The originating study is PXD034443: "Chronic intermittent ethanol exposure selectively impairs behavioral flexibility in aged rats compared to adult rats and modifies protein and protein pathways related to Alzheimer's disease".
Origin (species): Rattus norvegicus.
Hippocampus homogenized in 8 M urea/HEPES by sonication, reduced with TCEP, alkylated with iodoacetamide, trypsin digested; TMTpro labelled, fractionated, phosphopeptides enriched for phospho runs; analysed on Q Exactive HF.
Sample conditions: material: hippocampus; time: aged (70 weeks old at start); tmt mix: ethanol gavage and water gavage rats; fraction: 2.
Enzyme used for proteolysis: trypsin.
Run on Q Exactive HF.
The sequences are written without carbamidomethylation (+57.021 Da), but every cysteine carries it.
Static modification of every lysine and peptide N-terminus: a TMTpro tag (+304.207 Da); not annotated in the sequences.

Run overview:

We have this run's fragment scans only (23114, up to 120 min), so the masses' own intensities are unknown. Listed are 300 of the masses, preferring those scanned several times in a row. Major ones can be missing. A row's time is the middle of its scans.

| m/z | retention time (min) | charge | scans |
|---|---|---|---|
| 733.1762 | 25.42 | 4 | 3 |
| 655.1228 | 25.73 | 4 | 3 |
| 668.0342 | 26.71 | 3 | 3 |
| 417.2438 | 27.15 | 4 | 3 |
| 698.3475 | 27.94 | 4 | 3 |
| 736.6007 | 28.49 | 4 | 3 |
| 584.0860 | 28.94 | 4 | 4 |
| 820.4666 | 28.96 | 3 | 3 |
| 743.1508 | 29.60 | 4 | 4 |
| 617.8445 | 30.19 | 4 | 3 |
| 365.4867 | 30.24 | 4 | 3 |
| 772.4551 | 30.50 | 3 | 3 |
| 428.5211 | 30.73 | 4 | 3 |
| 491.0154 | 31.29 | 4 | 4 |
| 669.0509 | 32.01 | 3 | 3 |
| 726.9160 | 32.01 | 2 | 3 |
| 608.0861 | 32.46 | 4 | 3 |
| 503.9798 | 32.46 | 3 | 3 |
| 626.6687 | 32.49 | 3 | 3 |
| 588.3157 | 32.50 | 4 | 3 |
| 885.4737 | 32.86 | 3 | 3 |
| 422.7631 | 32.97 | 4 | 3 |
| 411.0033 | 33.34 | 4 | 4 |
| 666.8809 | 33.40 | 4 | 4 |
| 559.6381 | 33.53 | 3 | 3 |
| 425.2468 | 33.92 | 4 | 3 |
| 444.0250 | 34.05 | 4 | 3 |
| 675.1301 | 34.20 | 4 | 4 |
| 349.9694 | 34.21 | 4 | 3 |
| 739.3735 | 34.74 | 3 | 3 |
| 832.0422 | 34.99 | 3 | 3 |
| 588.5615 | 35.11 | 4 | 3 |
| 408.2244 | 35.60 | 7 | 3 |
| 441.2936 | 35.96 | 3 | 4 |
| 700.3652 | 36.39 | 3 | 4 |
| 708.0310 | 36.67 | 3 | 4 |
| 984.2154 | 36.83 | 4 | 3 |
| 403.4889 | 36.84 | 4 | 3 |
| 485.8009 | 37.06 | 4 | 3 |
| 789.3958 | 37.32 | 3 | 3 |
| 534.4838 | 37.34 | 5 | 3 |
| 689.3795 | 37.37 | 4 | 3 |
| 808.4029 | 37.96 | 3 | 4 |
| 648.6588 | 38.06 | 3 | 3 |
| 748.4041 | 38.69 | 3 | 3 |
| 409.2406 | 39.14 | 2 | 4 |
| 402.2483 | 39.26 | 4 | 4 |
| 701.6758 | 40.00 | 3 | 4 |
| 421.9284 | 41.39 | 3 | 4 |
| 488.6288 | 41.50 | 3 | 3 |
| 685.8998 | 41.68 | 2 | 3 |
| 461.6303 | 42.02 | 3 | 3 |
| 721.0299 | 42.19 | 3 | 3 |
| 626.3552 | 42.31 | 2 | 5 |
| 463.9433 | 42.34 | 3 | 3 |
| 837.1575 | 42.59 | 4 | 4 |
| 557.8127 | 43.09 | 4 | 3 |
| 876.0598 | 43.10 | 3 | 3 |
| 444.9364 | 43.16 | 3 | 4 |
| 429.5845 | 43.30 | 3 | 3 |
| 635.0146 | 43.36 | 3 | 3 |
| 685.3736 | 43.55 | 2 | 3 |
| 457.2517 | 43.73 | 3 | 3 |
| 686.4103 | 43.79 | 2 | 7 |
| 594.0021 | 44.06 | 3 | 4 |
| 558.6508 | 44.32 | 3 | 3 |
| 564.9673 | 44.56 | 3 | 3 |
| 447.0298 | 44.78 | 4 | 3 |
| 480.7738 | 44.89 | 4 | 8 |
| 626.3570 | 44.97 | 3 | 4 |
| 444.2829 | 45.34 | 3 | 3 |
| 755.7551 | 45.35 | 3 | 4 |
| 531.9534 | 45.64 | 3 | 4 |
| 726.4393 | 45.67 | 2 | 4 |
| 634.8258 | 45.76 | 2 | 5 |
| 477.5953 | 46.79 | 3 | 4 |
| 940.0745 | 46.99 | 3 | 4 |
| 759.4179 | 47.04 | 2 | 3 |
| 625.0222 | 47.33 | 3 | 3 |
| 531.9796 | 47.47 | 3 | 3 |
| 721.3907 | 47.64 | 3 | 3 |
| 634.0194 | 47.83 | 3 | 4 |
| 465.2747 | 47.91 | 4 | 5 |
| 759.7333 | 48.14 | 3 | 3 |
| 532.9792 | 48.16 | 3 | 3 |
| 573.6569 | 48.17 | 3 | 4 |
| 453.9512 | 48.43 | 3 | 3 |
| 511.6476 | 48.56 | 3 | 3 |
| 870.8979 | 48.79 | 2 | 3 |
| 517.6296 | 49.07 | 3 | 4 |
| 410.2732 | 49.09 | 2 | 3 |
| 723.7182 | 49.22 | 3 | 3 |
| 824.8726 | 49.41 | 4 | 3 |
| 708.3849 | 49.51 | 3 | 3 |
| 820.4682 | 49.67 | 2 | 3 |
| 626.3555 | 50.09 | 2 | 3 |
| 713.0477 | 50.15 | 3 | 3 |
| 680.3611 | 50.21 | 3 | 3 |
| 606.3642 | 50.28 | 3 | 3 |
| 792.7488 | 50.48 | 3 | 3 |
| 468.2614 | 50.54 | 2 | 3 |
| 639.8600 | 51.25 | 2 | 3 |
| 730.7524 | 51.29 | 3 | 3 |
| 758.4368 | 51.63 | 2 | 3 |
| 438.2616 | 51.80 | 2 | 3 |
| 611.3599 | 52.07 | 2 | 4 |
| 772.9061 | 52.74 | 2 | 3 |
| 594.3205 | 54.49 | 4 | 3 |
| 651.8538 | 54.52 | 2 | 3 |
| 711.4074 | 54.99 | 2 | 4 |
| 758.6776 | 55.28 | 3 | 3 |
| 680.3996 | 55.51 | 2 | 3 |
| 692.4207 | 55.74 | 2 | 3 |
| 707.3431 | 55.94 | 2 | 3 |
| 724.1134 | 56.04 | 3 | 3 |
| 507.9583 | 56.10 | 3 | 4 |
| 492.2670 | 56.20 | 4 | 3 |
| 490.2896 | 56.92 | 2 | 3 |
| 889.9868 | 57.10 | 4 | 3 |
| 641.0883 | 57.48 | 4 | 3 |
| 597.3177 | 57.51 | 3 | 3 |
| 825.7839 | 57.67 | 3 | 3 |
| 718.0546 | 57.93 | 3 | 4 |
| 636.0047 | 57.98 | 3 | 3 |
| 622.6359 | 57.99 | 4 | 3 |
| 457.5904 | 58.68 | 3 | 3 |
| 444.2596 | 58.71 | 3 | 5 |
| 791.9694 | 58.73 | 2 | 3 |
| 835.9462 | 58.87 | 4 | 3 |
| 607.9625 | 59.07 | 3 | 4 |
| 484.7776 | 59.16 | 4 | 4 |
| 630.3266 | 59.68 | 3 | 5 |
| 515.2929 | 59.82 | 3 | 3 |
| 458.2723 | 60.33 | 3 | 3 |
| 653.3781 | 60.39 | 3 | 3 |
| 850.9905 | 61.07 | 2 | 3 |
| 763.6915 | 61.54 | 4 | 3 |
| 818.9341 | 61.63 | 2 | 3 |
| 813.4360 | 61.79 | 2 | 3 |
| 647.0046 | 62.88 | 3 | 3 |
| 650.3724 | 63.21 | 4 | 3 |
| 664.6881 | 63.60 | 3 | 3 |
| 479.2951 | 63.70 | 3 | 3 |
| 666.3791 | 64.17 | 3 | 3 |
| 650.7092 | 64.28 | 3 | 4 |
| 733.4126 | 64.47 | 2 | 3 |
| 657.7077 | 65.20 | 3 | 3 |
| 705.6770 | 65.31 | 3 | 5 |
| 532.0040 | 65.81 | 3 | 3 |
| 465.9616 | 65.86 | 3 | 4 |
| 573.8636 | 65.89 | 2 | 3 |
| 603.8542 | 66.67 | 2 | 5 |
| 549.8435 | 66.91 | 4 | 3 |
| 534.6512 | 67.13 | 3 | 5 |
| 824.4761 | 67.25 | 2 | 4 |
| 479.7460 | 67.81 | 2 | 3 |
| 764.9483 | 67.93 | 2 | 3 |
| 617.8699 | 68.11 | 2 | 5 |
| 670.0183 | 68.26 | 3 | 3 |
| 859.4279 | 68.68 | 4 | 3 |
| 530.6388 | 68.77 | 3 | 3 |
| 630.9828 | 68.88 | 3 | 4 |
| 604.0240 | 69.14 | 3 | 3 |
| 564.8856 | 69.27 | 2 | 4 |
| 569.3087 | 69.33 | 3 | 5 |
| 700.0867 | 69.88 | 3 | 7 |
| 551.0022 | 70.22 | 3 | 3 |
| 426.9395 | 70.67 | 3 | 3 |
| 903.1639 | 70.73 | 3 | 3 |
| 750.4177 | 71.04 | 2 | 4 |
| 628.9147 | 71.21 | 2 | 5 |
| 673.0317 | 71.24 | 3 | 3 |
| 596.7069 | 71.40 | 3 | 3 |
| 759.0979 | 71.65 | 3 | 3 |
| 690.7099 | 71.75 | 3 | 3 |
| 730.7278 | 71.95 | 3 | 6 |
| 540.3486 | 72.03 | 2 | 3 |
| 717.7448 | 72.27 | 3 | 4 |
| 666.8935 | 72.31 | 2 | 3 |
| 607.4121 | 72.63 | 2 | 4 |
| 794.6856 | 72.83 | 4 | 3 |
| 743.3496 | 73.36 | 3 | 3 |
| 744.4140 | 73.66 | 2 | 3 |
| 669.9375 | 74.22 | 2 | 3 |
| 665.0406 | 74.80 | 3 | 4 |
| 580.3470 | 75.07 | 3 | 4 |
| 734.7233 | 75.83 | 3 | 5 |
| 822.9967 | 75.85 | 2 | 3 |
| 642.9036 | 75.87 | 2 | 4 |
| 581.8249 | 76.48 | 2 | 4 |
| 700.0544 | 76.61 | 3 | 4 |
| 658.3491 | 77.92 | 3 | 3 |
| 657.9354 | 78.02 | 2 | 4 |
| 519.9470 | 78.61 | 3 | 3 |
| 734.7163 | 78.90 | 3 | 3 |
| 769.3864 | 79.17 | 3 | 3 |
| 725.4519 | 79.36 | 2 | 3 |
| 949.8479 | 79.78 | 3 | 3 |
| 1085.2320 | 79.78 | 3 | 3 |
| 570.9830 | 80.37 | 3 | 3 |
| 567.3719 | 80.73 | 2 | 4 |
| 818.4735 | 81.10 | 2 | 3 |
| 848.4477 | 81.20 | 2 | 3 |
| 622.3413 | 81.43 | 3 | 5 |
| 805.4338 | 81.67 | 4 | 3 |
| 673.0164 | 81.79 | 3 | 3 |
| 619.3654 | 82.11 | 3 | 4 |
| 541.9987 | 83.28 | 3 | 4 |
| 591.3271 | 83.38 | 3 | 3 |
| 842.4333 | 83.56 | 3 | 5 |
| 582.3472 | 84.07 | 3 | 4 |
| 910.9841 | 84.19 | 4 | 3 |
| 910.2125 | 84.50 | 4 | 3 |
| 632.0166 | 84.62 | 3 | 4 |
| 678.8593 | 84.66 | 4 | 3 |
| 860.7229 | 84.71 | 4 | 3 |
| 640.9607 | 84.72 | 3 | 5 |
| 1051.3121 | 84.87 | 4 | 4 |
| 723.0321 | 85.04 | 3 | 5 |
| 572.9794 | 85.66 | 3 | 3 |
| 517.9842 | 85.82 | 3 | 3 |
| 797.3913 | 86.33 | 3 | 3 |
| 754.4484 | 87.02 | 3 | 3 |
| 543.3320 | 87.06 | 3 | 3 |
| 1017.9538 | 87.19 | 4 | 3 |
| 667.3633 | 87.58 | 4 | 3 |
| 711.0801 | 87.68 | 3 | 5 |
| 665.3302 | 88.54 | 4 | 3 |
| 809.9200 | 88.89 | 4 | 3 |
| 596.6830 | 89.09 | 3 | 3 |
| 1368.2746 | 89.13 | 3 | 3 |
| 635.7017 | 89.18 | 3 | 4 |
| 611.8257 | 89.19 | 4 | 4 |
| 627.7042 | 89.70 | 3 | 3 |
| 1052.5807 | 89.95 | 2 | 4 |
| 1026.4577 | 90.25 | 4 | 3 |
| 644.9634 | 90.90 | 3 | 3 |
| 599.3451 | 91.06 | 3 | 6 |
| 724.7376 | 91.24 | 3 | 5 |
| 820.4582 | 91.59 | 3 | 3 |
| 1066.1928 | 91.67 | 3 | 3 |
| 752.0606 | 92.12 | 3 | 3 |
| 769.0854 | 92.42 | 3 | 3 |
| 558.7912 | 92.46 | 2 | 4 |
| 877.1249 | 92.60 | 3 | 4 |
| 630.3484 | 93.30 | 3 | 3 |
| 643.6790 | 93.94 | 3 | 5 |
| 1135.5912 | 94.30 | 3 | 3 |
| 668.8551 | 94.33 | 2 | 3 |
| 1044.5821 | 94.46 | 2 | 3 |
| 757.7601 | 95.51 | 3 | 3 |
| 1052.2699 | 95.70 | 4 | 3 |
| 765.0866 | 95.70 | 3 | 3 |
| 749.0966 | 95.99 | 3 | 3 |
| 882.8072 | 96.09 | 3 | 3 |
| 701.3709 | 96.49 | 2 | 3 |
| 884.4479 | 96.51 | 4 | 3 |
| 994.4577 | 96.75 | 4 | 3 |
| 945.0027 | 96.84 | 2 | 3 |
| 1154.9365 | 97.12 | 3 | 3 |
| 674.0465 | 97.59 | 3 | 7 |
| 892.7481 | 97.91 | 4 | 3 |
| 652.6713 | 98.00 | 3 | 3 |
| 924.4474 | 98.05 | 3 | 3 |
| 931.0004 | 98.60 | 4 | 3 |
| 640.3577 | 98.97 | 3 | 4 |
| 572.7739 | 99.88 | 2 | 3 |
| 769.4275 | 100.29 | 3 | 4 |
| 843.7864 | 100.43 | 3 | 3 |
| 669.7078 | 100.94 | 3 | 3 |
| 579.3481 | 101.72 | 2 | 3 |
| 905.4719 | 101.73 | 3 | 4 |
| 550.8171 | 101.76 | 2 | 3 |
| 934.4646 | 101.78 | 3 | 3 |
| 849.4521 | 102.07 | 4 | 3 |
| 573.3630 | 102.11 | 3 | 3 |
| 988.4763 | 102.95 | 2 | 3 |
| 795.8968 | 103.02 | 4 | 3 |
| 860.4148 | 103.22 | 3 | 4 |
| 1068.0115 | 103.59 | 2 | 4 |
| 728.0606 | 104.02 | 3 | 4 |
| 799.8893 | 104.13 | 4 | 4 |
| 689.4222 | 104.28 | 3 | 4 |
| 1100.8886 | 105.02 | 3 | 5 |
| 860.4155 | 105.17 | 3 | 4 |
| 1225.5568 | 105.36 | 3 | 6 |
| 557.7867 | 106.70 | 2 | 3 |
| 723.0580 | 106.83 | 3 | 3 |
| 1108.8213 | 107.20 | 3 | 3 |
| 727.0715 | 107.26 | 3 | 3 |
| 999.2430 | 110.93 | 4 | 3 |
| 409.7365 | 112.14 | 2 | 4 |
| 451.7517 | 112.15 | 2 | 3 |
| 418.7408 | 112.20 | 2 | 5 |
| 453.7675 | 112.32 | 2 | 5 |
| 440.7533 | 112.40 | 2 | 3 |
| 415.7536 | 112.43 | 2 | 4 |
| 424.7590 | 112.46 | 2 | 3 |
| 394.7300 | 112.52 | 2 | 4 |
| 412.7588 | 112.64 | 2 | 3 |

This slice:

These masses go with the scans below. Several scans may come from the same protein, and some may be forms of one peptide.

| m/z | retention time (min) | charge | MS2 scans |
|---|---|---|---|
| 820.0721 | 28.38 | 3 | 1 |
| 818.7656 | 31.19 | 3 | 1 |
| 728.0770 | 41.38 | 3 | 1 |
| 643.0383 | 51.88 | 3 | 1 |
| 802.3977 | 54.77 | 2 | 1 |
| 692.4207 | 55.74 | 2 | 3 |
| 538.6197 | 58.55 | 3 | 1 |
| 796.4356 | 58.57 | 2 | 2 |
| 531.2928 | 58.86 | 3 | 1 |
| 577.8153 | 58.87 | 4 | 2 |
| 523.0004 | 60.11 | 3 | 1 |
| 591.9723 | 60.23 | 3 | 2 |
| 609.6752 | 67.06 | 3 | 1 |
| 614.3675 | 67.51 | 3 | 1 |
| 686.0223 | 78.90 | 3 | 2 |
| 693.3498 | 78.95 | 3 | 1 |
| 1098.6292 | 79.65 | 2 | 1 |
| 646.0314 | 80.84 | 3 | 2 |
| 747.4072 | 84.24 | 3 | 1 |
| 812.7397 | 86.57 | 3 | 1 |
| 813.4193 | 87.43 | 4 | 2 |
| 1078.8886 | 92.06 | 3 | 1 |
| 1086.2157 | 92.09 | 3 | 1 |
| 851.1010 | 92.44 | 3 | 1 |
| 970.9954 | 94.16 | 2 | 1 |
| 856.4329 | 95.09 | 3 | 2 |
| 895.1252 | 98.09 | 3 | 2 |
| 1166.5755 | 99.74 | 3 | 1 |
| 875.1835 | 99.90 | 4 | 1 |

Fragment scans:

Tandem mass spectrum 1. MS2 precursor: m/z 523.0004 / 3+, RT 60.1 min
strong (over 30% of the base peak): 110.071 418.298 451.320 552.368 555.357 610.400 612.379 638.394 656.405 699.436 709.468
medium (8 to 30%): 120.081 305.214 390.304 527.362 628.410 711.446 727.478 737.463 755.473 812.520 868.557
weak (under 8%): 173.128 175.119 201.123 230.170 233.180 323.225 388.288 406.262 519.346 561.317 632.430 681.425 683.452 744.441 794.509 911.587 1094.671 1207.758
Peak identities:
ion	m/z
imm(H)	110.071
imm(F)	120.081
int(TV-CO)	173.128
int(TV)	201.123
cleaved tag	305.214
a1	390.304
b1	418.298
y1	451.320
a2	527.362
y2	552.368
b2	555.357
a3	628.410
b3-H2O	638.394
b3	656.405
y3-H2O	681.425
y3	699.436
a4	727.478
b4-H2O	737.463
b4	755.473
y4-H2O	794.509
y4	812.520
b5	868.557
y5	911.587
Call: LHTVLFTK [99%]

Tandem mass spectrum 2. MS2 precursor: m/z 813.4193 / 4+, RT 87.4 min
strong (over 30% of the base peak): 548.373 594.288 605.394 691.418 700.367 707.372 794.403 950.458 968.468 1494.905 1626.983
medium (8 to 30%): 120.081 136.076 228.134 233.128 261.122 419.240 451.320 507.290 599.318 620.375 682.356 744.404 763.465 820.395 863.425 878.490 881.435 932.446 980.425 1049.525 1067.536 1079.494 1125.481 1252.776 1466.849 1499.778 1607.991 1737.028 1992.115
Peak identities:
ion	m/z
imm(Y)	136.076
int(VQ)	228.134
int(PY-CO)	233.128
int(PY)	261.122
y1	451.320
y2	548.373
b2	594.288
y3	605.394
b3	707.372
y5	763.465
b4	794.403
b5-H2O	863.425
y6	878.490
b5	881.435
b6-H2O	950.458
b6	968.468
b7-H2O	1049.525
b7	1067.536
y11	1499.778
Call: CELSSSVQTDINLPYLTM(+15.99)DASGPK [99%]

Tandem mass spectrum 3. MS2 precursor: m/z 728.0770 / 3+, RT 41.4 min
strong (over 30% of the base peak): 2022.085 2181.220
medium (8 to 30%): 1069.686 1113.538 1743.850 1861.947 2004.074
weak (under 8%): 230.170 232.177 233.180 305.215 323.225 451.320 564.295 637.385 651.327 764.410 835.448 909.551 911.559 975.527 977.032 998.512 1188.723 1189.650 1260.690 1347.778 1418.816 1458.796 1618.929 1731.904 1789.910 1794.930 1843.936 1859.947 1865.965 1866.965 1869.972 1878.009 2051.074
Peak identities:
ion	m/z
cleaved tag	305.215
y1	451.320
b3	564.295
y3	637.385
b4	651.327
b5	764.410
b6	835.448
b7	998.512
y4	1069.686
b8	1113.538
y6	1347.778
y7	1418.816
y9	1618.929
b11	1731.904
Call: GSDSIAYDKGEK [99%]

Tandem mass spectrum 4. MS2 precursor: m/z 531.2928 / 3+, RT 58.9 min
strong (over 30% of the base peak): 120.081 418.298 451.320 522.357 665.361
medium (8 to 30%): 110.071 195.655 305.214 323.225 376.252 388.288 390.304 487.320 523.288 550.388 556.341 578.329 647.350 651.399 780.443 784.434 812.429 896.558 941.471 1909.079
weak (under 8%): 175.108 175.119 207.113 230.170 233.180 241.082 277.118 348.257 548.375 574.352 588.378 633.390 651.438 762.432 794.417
Peak identities:
ion	m/z
imm(F)	120.081
int(FE)	277.118
cleaved tag	305.214
a1	390.304
b1	418.298
y1	451.320
y2	522.357
b2	578.329
y3-H2O	633.390
b3-H2O	647.350
y3	651.399
b3	665.361
y4-H2O	762.432
y4	780.443
a4	784.434
b4-H2O	794.417
b4	812.429
b5	941.471
Call: ICSFEEAK [99%]

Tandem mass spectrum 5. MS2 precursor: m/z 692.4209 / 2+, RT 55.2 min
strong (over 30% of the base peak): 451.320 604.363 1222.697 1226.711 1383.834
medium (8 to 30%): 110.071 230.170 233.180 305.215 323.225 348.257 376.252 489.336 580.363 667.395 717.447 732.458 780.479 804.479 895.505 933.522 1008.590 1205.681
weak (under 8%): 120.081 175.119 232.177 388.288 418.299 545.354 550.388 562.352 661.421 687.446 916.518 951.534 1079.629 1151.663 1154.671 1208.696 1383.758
Peak identities:
ion	m/z
cleaved tag	305.215
a1	348.257
b1	376.252
y1	451.320
b2	489.336
y2-H2O	562.352
y2	580.363
b3	604.363
y3	667.395
b4	717.447
y4	780.479
b5	804.479
y5	895.505
b6	933.522
y6	1008.590
prec	1383.834
Call: ALDISEK [99%]

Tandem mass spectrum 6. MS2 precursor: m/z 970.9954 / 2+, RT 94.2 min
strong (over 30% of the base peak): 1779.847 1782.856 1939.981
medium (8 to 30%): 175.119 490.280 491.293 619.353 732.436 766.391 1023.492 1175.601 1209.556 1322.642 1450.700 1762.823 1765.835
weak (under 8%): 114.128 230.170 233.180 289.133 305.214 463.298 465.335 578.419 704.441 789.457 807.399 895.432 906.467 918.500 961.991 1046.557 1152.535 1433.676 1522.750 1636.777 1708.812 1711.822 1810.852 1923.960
Peak identities:
ion	m/z
y1	175.119
y2-NH3	289.133
cleaved tag	305.214
a1	463.298
y4	490.280
b1	491.293
b2	619.353
a3	704.441
b3	732.436
y6	766.391
b4	789.457
y7	895.432
b5	918.500
prec-H2O++	961.991
y8	1023.492
b6	1046.557
y9	1152.535
b7	1175.601
y10	1209.556
y11	1322.642
y12	1450.700
b10	1522.750
Call: WQIGEQEFEALMR [99%]

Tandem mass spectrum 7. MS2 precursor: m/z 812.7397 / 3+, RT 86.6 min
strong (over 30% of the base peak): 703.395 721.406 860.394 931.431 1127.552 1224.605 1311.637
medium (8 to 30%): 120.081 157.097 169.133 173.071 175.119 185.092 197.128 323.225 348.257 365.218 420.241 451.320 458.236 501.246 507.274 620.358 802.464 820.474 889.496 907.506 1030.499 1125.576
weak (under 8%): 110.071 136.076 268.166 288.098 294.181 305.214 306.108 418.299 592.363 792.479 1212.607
Peak identities:
ion	m/z
imm(F)	120.081
imm(Y)	136.076
int(SP-CO)	157.097
int(PV-CO)	169.133
y1	175.119
int(SP)	185.092
int(PV)	197.128
int(PVA)	268.166
int(SW(+31.99)-H2O)	288.098
int(PPV)	294.181
cleaved tag	305.214
int(SW(+31.99))	306.108
int(PPVA)	365.218
b1	420.241
y3	501.246
b2	507.274
a3	592.363
b3	620.358
b4-H2O	703.395
b4	721.406
a5	792.479
b5-H2O	802.464
b5	820.474
y6	860.394
b6-H2O	889.496
b6	907.506
y7	931.431
y8	1030.499
b7	1125.576
y9	1127.552
b8	1212.607
y10	1224.605
y11	1311.637
Call: DSLTVSW(+31.99)SPPVAPFDYYR [90%]

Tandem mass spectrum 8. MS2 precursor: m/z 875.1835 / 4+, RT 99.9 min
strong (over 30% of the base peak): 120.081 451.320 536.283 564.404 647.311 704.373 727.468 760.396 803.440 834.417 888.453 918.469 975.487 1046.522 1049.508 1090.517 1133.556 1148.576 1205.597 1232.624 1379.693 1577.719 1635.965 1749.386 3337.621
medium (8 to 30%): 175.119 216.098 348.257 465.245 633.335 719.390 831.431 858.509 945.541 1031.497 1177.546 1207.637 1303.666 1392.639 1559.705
Peak identities:
ion	m/z
imm(F)	120.081
y1	175.119
int(SQ)	216.098
b1	465.245
b2	536.283
b3	633.335
y5	647.311
b4	704.373
y6	760.396
b5	803.440
y7	831.431
y8	888.453
b6	918.469
b7	975.487
y10	1046.522
b8	1090.517
y11	1133.556
b9	1177.546
y12	1232.624
y13	1379.693
b11	1392.639
b13-H2O	1559.705
b13	1577.719
Call: CAPAVDGDSQSQGLIDSIFVSASGALSQQER [99%]

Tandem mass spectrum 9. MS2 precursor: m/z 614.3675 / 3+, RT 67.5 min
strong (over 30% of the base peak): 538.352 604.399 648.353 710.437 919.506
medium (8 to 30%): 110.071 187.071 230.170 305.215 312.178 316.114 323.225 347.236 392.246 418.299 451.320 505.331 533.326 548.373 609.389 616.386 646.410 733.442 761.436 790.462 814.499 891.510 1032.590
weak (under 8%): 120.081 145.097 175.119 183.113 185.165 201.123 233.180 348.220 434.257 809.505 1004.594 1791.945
Peak identities:
ion	m/z
int(VT-H2O)	183.113
int(Q(+0.98)G)	187.071
int(VT)	201.123
cleaved tag	305.215
int(Q(+0.98)GE)	316.114
b1	392.246
y1	451.320
b2	505.331
y2	538.352
b3	604.399
y3	609.389
y4	710.437
b4	733.442
b5	790.462
y5	809.505
a6	891.510
b6	919.506
a7	1004.594
b7	1032.590
Call: SLVQ(+0.98)GELVTASK [99%]

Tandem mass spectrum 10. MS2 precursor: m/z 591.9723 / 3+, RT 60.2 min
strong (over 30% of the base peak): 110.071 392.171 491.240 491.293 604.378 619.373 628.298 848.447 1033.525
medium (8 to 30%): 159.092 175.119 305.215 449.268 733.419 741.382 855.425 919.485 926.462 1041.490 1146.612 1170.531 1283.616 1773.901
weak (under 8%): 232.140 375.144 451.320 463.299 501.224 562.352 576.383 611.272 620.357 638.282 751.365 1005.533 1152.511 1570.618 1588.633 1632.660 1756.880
Peak identities:
ion	m/z
imm(H)	110.071
imm(W)	159.092
y1	175.119
y2	232.140
cleaved tag	305.215
y3-NH3	375.144
y3	392.171
a1	463.299
y4	491.240
b1	491.293
a2	576.383
b2	604.378
y5-NH3	611.272
y5	628.298
b3	733.419
y6	741.382
b4	848.447
y7	855.425
b5	919.485
y8	926.462
a6	1005.533
b6	1033.525
y9	1041.490
b7	1146.612
y10-H2O	1152.511
y10	1170.531
y11	1283.616
prec	1773.901
Call: WLEDANLHVCGR [99%]

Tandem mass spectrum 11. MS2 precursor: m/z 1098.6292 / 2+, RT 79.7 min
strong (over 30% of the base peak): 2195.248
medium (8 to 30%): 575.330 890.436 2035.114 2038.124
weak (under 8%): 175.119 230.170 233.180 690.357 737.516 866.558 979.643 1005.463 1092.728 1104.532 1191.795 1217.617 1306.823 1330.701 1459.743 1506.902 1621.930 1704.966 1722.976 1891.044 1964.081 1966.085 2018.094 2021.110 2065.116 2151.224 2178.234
Peak identities:
ion	m/z
y1	175.119
y4	575.330
y5	690.357
b1	737.516
b2	866.558
y7	890.436
b3	979.643
y8	1005.463
b4	1092.728
y9	1104.532
b5	1191.795
y10	1217.617
b6	1306.823
y11	1330.701
y12	1459.743
b8	1506.902
b9	1621.930
b10-H2O	1704.966
b10	1722.976
b11-H2O	1891.044
Call: KELIVDAEDTWIR [99%]

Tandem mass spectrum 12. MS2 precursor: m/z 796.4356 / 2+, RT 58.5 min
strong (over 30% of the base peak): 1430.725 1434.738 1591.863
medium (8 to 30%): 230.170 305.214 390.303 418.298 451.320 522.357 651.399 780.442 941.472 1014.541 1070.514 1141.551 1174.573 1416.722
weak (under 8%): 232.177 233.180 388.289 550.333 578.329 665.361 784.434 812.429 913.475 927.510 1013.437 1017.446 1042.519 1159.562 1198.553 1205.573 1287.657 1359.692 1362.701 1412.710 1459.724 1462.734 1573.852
Same neutral mass as scan 4, at another charge and at about the same time. Shared peaks include scan 4's b2, b3, b4, b5, y1, y2, y3 and y4.
Peak identities:
ion	m/z
cleaved tag	305.214
a1	390.303
b1	418.298
y1	451.320
y2	522.357
a2	550.333
b2	578.329
y3	651.399
b3	665.361
y4	780.442
a4	784.434
b4	812.429
a5	913.475
y5	927.510
b5	941.472
y6	1014.541
a6	1042.519
b6	1070.514
b7	1141.551
y7	1174.573
prec	1591.863
Call: ICSFEEAK [99%]

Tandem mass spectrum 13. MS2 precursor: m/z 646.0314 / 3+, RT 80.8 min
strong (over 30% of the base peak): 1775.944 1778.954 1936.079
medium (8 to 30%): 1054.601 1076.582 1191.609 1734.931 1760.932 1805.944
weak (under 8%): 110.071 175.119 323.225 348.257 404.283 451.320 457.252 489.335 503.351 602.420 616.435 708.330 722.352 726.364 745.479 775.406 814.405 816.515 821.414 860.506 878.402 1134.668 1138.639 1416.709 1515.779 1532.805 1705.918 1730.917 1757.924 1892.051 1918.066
Peak identities:
ion	m/z
y1	175.119
b1	404.283
y5	457.252
b2	503.351
b3	616.435
b4	745.479
y11	1054.601
y12	1191.609
y14-NH3	1416.709
y15-NH3	1515.779
y15	1532.805
prec	1936.079
Call: VVLEDGNLLVTPGAGR and a sodium ion in place of a proton (+21.982 Da), position not fixed by the fragments [40%]

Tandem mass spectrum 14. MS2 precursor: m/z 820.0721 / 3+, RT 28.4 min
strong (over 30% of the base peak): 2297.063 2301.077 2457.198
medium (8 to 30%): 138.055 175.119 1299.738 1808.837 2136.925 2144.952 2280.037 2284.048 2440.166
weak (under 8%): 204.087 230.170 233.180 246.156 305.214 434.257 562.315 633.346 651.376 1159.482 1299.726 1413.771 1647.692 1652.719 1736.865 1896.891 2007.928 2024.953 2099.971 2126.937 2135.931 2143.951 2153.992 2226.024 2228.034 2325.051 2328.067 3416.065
Peak identities:
ion	m/z
y1	175.119
y2	246.156
cleaved tag	305.214
b1	434.257
b2	562.315
y6-NH3	633.346
b6	1159.482
y9	1299.726
y10	1413.771
y12	1736.865
b9	1808.837
y13	1896.891
y14-NH3	2007.928
y14	2024.953
b12	2099.971
Call: EQCCYNCGKPGHLAR [99%]

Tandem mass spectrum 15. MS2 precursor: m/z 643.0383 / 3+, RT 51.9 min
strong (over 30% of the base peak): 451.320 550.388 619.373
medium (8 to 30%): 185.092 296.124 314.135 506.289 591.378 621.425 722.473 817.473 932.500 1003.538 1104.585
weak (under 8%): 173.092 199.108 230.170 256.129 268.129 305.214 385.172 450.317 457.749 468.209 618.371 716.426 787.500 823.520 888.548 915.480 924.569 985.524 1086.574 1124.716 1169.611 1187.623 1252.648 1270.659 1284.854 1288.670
Peak identities:
ion	m/z
int(AT)	173.092
int(PT)	199.108
int(PTD-H2O)	296.124
cleaved tag	305.214
int(PTD)	314.135
int(PTDA)	385.172
y1	451.320
b2	506.289
y2	550.388
a3	591.378
b3	619.373
y3	621.425
b4	716.426
y4	722.473
b5	817.473
y5	823.520
b6-NH3	915.480
y6	924.569
b6	932.500
b7-H2O	985.524
b7	1003.538
b8-H2O	1086.574
b8	1104.585
b9-H2O	1187.623
b10-H2O	1288.670
Call: SNLPTDATTTAVK [99%]

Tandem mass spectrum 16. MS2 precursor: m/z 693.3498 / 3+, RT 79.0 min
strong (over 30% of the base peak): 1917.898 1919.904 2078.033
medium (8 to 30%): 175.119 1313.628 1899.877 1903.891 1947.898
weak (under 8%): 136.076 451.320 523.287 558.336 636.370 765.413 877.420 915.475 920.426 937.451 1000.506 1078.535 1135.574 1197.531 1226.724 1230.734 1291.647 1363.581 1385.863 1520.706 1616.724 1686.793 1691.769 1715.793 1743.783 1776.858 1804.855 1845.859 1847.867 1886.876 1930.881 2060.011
Peak identities:
ion	m/z
imm(Y)	136.076
y1	175.119
b2	523.287
y5	558.336
b3	636.370
y8	915.475
b6	1000.506
y9	1078.535
y11	1291.647
b10	1520.706
b11-H2O	1616.724
y14	1686.793
b12	1691.769
a13	1776.858
b13	1804.855
prec	2078.033
Call: SMLEVNYPMENGIVR, carrying a sodium ion in place of a proton (+21.982 Da) at an undetermined site [75%]

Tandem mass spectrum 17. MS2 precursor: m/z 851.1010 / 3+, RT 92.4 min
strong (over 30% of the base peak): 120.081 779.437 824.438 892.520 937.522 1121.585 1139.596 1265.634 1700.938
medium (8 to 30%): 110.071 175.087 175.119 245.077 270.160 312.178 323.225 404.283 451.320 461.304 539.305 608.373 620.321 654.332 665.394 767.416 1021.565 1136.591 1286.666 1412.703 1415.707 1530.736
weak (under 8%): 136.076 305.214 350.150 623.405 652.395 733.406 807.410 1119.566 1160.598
Peak identities:
ion	m/z
imm(H)	110.071
imm(F)	120.081
y1	175.119
int(ED)	245.077
cleaved tag	305.214
y2	312.178
int(FW(+15.99))	350.150
b1	404.283
b2	461.304
y4	539.305
b3	608.373
y5	654.332
b4	665.394
y6	767.416
b5	779.437
y7-NH3	807.410
y7	824.438
b6	892.520
y8	937.522
b7	1021.565
b8-NH3	1119.566
y9-H2O	1121.585
b8	1136.591
y9	1139.596
b9	1265.634
y10	1286.666
b10	1412.703
y11	1415.707
y12	1530.736
Call: VGFGNLEDEFW(+15.99)LGLDNIHR [90%]

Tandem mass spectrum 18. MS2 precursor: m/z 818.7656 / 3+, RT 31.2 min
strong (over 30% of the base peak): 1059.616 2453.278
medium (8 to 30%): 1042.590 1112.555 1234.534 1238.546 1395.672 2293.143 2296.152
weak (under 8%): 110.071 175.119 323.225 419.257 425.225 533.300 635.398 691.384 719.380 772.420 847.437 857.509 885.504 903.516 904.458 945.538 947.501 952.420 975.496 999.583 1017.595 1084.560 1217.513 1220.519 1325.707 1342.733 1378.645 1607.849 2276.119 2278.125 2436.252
Peak identities:
ion	m/z
imm(H)	110.071
y1	175.119
b1	419.257
int(PGNR)	425.225
b2	533.300
y5	635.398
a3	691.384
b3	719.380
b4	847.437
b5	904.458
y8-NH3	945.538
a6	947.501
b6	975.496
y9-NH3	1042.590
y9	1059.616
a7	1084.560
b7	1112.555
y12-NH3	1325.707
y12	1342.733
b10-NH3	1378.645
b10	1395.672
y15	1607.849
Call: NNWQGAHPADPGNRPHLIR [99%]

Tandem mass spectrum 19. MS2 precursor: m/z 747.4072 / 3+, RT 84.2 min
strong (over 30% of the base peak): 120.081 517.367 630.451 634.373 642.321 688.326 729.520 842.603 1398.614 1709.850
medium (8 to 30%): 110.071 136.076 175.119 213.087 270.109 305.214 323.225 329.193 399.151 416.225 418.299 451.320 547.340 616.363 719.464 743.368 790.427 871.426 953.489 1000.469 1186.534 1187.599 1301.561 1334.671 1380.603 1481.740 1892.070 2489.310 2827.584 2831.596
Peak identities:
ion	m/z
y1	175.119
int(PD)	213.087
int(PDG)	270.109
cleaved tag	305.214
y3	329.193
int(PDGE)	399.151
y4	416.225
b1	418.299
b2	517.367
b3	630.451
y6	642.321
b4	729.520
y7	743.368
b5	842.603
y8	871.426
y9	1000.469
y11	1186.534
y12	1301.561
y13-H2O	1380.603
y13	1398.614
Call: LVLVLPDGEEQTPESPGR [99%]

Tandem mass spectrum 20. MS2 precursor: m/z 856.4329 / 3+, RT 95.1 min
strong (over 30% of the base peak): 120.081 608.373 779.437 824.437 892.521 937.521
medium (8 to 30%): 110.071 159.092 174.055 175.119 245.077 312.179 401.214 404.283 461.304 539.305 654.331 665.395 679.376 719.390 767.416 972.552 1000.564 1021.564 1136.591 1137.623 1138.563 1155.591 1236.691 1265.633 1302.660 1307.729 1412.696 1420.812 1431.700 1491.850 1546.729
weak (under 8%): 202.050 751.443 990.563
Against scan 17, the neutral mass is about 16.00 Da heavier. The peaks in common include that scan's b10, y1, y2, y4, y5, y6, y7 and y8. Moved by the same mass: that scan's y9 to 1155.591, y10 to 1302.660, y11 to 1431.700, y12 to 1546.729.
Peak identities:
ion	m/z
imm(H)	110.071
imm(F)	120.081
imm(W)	159.092
y1	175.119
int(ED)	245.077
y2	312.179
b1	404.283
b2	461.304
y4	539.305
b3	608.373
y5	654.331
b4	665.395
a5	751.443
y6	767.416
b5	779.437
y7	824.437
b6	892.521
y8	937.521
b7	1021.564
b8	1136.591
y9-NH3	1138.563
y9	1155.591
b9	1265.633
y10	1302.660
b10	1412.696
y11	1431.700
y12	1546.729
Call: VGFGNLEDEFW(+31.99)LGLDNIHR [90%]

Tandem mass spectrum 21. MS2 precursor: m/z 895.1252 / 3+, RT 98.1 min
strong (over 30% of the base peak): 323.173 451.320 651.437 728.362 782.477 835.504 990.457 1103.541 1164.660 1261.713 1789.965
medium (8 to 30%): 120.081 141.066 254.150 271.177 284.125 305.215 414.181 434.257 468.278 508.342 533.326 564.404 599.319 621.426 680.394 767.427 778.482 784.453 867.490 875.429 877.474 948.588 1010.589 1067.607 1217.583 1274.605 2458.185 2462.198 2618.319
Peak identities:
ion	m/z
imm(F)	120.081
cleaved tag	305.215
y1	451.320
b1	468.278
y2	564.404
b2	599.319
y3	651.437
b3	728.362
y4	782.477
b4	875.429
b5	990.457
y6	1010.589
b6	1103.541
b7	1217.583
b8	1274.605
Call: YMEFDLNGNGDIDIMSLK [99%]

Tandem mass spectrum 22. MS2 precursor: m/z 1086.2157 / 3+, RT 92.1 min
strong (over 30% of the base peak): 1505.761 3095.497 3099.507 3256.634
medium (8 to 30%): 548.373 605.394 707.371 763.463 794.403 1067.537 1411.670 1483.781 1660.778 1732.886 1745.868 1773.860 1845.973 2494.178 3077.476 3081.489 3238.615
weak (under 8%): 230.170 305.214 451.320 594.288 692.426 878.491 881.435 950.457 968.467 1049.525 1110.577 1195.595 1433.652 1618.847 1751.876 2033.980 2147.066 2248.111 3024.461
Peak identities: no assignments
Call: no peptide assigned

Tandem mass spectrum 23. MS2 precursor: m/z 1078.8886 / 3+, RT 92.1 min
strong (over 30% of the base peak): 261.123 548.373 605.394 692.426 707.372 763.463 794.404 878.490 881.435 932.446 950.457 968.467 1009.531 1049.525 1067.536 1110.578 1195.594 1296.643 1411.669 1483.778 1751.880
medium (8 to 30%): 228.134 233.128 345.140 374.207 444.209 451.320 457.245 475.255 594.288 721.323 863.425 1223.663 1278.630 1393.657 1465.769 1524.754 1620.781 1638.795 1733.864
Against scan 2, this peptide measures about 16.00 Da lighter. Recurring here: scan 2's b5, b6, b7, y1, y2, y3, y5 and y6. Moved by the same mass: scan 2's y11 to 1483.778.
Peak identities:
ion	m/z
int(VQ)	228.134
int(PY-CO)	233.128
int(PY)	261.123
int(QTD)	345.140
int(LPY)	374.207
int(VQTD)	444.209
y1	451.320
int(PYLT)	475.255
y2	548.373
b2	594.288
y3	605.394
y4	692.426
b3	707.372
int(PYLTMD)	721.323
y5	763.463
b4	794.404
b5-H2O	863.425
y6	878.490
b5	881.435
b6-H2O	950.457
b6	968.467
y7	1009.531
b7-H2O	1049.525
b7	1067.536
y8	1110.578
b8	1195.594
y9	1223.663
b9-H2O	1278.630
b9	1296.643
b10-H2O	1393.657
b10	1411.669
y11-H2O	1465.769
y11	1483.778
b11	1524.754
b12-H2O	1620.781
b12	1638.795
b13-H2O	1733.864
b13	1751.880
Call: CELSSSVQTDINLPYLTMDASGPK [99%]

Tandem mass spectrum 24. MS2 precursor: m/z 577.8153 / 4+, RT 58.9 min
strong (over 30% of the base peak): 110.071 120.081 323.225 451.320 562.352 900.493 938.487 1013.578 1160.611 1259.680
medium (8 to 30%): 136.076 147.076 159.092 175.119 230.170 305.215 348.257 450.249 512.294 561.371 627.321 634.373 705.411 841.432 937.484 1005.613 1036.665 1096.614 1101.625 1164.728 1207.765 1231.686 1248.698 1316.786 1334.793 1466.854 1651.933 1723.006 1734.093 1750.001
Peak identities:
ion	m/z
imm(H)	110.071
y1	175.119
cleaved tag	305.215
b6++	450.249
y4	512.294
y5	627.321
b3	634.373
b4	705.411
y9	937.484
Call: TIDAHGLM(+15.99)VLPGGVDVHTR [90%]

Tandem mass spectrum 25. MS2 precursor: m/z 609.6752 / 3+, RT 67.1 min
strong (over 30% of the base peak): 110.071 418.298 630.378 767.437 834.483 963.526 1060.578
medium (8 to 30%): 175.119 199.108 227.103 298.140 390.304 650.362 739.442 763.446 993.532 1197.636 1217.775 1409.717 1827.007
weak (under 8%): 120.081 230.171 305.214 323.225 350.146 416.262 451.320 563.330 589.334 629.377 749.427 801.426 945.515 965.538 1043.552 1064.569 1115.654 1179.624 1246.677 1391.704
Peak identities:
ion	m/z
imm(H)	110.071
imm(F)	120.081
y1	175.119
int(PE-CO)	199.108
int(PE)	227.103
int(PEA)	298.140
cleaved tag	305.214
int(PDH)	350.146
a1	390.304
y3	416.262
b1	418.298
y4	563.330
b8++	589.334
b3	630.378
y5	650.362
a4	739.442
b4-H2O	749.427
y6	763.446
b4	767.437
y7	834.483
y8-H2O	945.515
y8	963.526
a6	965.538
b6	993.532
y9-NH3	1043.552
y9	1060.578
b7	1064.569
y10-H2O	1179.624
y10	1197.636
b9-H2O	1246.677
y12-H2O	1391.704
y12	1409.717
prec	1827.007
Call: IPDHPEALSFQIR [99%]

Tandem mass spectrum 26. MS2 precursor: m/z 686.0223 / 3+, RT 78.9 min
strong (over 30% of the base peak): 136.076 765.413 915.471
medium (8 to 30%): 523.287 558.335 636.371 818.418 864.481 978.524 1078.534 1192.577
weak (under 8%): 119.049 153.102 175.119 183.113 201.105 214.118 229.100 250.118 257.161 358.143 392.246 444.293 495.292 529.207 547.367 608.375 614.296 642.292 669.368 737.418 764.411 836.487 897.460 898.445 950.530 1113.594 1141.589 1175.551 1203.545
Peak identities:
ion	m/z
imm(Y)	136.076
y1	175.119
int(PM-CO)	201.105
int(VN)	214.118
int(PM)	229.100
y2-NH3	257.161
int(PME)	358.143
b1	392.246
y4	444.293
a2	495.292
b2	523.287
int(PMENG)	529.207
y5	558.335
a3	608.375
b3	636.371
int(PMENGI)	642.292
y6-H2O	669.368
a4	737.418
b4	765.413
y7	818.418
a5	836.487
b5	864.481
y8-H2O	897.460
y8-NH3	898.445
y8	915.471
a6	950.530
b6	978.524
y9	1078.534
a7	1113.594
b7	1141.589
y10-NH3	1175.551
y10	1192.577
Call: SMLEVNYPMENGIVR [99%]

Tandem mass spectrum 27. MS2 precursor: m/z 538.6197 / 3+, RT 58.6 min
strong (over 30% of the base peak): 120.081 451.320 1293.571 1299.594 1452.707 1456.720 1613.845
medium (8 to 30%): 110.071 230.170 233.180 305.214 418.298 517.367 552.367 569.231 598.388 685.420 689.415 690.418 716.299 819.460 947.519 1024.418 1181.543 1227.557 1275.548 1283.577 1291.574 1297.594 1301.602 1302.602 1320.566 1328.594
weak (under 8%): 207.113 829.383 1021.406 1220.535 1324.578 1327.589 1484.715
Peak identities: no assignments
Call: none found

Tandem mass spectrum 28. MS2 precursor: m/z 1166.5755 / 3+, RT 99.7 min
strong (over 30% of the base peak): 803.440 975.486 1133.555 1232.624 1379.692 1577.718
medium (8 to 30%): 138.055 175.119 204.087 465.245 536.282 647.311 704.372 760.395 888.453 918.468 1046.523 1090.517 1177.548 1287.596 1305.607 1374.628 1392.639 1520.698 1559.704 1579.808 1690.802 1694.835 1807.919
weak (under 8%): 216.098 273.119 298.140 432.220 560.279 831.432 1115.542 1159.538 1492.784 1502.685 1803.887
Same neutral mass as scan 8, at another charge and at about the same time. Shared peaks include that scan's y5, y6, y7, y8, y10, y11, y12 and y13.
Peak identities:
ion	m/z
y1	175.119
int(SQ)	216.098
int(SQG)	273.119
y3	432.220
b1	465.245
b2	536.282
y4	560.279
y5	647.311
b4	704.372
y6	760.395
b5	803.440
y7	831.432
y8	888.453
b6	918.468
b7	975.486
y10	1046.523
b8	1090.517
y11-H2O	1115.542
y11	1133.555
b9-H2O	1159.538
b9	1177.548
y12	1232.624
b10-H2O	1287.596
b10	1305.607
b11-H2O	1374.628
y13	1379.692
b11	1392.639
y14	1492.784
b12-H2O	1502.685
b12	1520.698
b13-H2O	1559.704
b13	1577.718
y15	1579.808
b14	1690.802
y16	1694.835
b15	1803.887
y17	1807.919
Call: CAPAVDGDSQSQGLIDSIFVSASGALSQQER [99%]

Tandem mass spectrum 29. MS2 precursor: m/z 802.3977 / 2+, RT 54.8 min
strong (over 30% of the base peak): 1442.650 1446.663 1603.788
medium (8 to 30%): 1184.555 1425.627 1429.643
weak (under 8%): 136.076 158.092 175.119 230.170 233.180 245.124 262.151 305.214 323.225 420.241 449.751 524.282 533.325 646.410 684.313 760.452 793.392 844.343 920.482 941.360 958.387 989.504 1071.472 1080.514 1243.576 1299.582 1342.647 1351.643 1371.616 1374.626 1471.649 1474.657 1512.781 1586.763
Peak identities:
ion	m/z
imm(Y)	136.076
y1-NH3	158.092
y1	175.119
y2-NH3	245.124
y2	262.151
cleaved tag	305.214
b1	420.241
y4	524.282
b2	533.325
b3	646.410
y5	684.313
b4	760.452
prec-H2O++	793.392
y6	844.343
b5	920.482
y7-NH3	941.360
y7	958.387
y8	1071.472
b6	1080.514
y9	1184.555
b7	1243.576
b8	1342.647
prec	1603.788
Call: DLINCCYVSR [99%]

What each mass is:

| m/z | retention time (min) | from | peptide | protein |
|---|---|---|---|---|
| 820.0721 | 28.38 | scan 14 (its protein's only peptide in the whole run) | EQCCYNCGKPGHLAR | Cnbp (rests on one peptide) |
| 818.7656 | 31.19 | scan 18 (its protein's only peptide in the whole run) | NNWQGAHPADPGNRPHLIR | Mbp (rests on one peptide) |
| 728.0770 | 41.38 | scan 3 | GSDSIAYDKGEK | Add1 |
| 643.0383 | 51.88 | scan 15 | SNLPTDATTTAVK | Prex1 |
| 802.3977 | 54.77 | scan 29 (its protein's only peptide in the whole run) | DLINCCYVSR | Fbxo3 (rests on one peptide) |
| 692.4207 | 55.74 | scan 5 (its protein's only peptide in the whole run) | ALDISEK | Sema4d (rests on one peptide) |
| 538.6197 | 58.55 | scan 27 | not assigned | - |
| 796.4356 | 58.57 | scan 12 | ICSFEEAK | Ppp3cb |
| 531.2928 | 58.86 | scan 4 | ICSFEEAK | Ppp3cb |
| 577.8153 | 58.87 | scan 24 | TIDAHGLM(+15.99)VLPGGVDVHTR | Dpysl4 |
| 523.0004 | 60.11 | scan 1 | LHTVLFTK | Prex1 |
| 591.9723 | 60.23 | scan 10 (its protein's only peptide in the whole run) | WLEDANLHVCGR | Tram1l1 (rests on one peptide) |
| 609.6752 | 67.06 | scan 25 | IPDHPEALSFQIR | Prex1 |
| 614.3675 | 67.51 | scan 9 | SLVQ(+0.98)GELVTASK | Add1 |
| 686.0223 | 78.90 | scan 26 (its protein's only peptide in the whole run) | SMLEVNYPMENGIVR | Actr2 (rests on one peptide) |
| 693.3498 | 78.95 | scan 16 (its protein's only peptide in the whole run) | SMLEVNYPMENGIVR with a sodium ion in place of a proton (+21.982 Da) (unlocalised) (uncertain) | Actr2, if the peptide is right (rests on one peptide) |
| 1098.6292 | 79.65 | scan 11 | KELIVDAEDTWIR | Tnr |
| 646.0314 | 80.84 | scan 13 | VVLEDGNLLVTPGAGR with a sodium ion in place of a proton (+21.982 Da) (unlocalised) (only a guess) | Dpysl4, if the peptide is right |
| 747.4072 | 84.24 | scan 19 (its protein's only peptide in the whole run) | LVLVLPDGEEQTPESPGR | Mcm3ap (rests on one peptide) |
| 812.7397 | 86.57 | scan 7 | DSLTVSW(+31.99)SPPVAPFDYYR | Tnr |
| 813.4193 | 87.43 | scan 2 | CELSSSVQTDINLPYLTM(+15.99)DASGPK | Hspa9 |
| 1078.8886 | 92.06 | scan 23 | CELSSSVQTDINLPYLTMDASGPK | Hspa9 |
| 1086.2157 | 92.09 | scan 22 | not assigned | - |
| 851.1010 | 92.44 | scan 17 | VGFGNLEDEFW(+15.99)LGLDNIHR | Tnr |
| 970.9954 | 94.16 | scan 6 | WQIGEQEFEALMR | Add1 |
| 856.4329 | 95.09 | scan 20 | VGFGNLEDEFW(+31.99)LGLDNIHR | Tnr |
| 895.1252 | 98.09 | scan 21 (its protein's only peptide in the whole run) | YMEFDLNGNGDIDIMSLK | Aif1 (rests on one peptide) |
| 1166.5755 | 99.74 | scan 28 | CAPAVDGDSQSQGLIDSIFVSASGALSQQER | Prex1 |
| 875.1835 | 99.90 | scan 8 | CAPAVDGDSQSQGLIDSIFVSASGALSQQER | Prex1 |

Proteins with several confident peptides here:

- Scans 1, 8, 15, 25 and 28: 4 peptides of Phosphatidylinositol 3,4,5-trisphosphate-dependent Rac exchanger 1 protein (Prex1, A0A8I6GLR6). These scans cover residues 707-719, 1019-1049, 1450-1457 and 1503-1515 of its 1646 residues.
- Scans 3, 6 and 9: 3 peptides of Alpha-adducin (Add1, Q63028). These scans cover residues 132-143, 370-382 and 532-543 of its 735 residues.
- Scans 7, 11, 17 and 20: 3 peptides of Tenascin-R (Tnr, F1LQ63). These scans cover residues 878-895, 1083-1095 and 1199-1217 of its 1358 residues.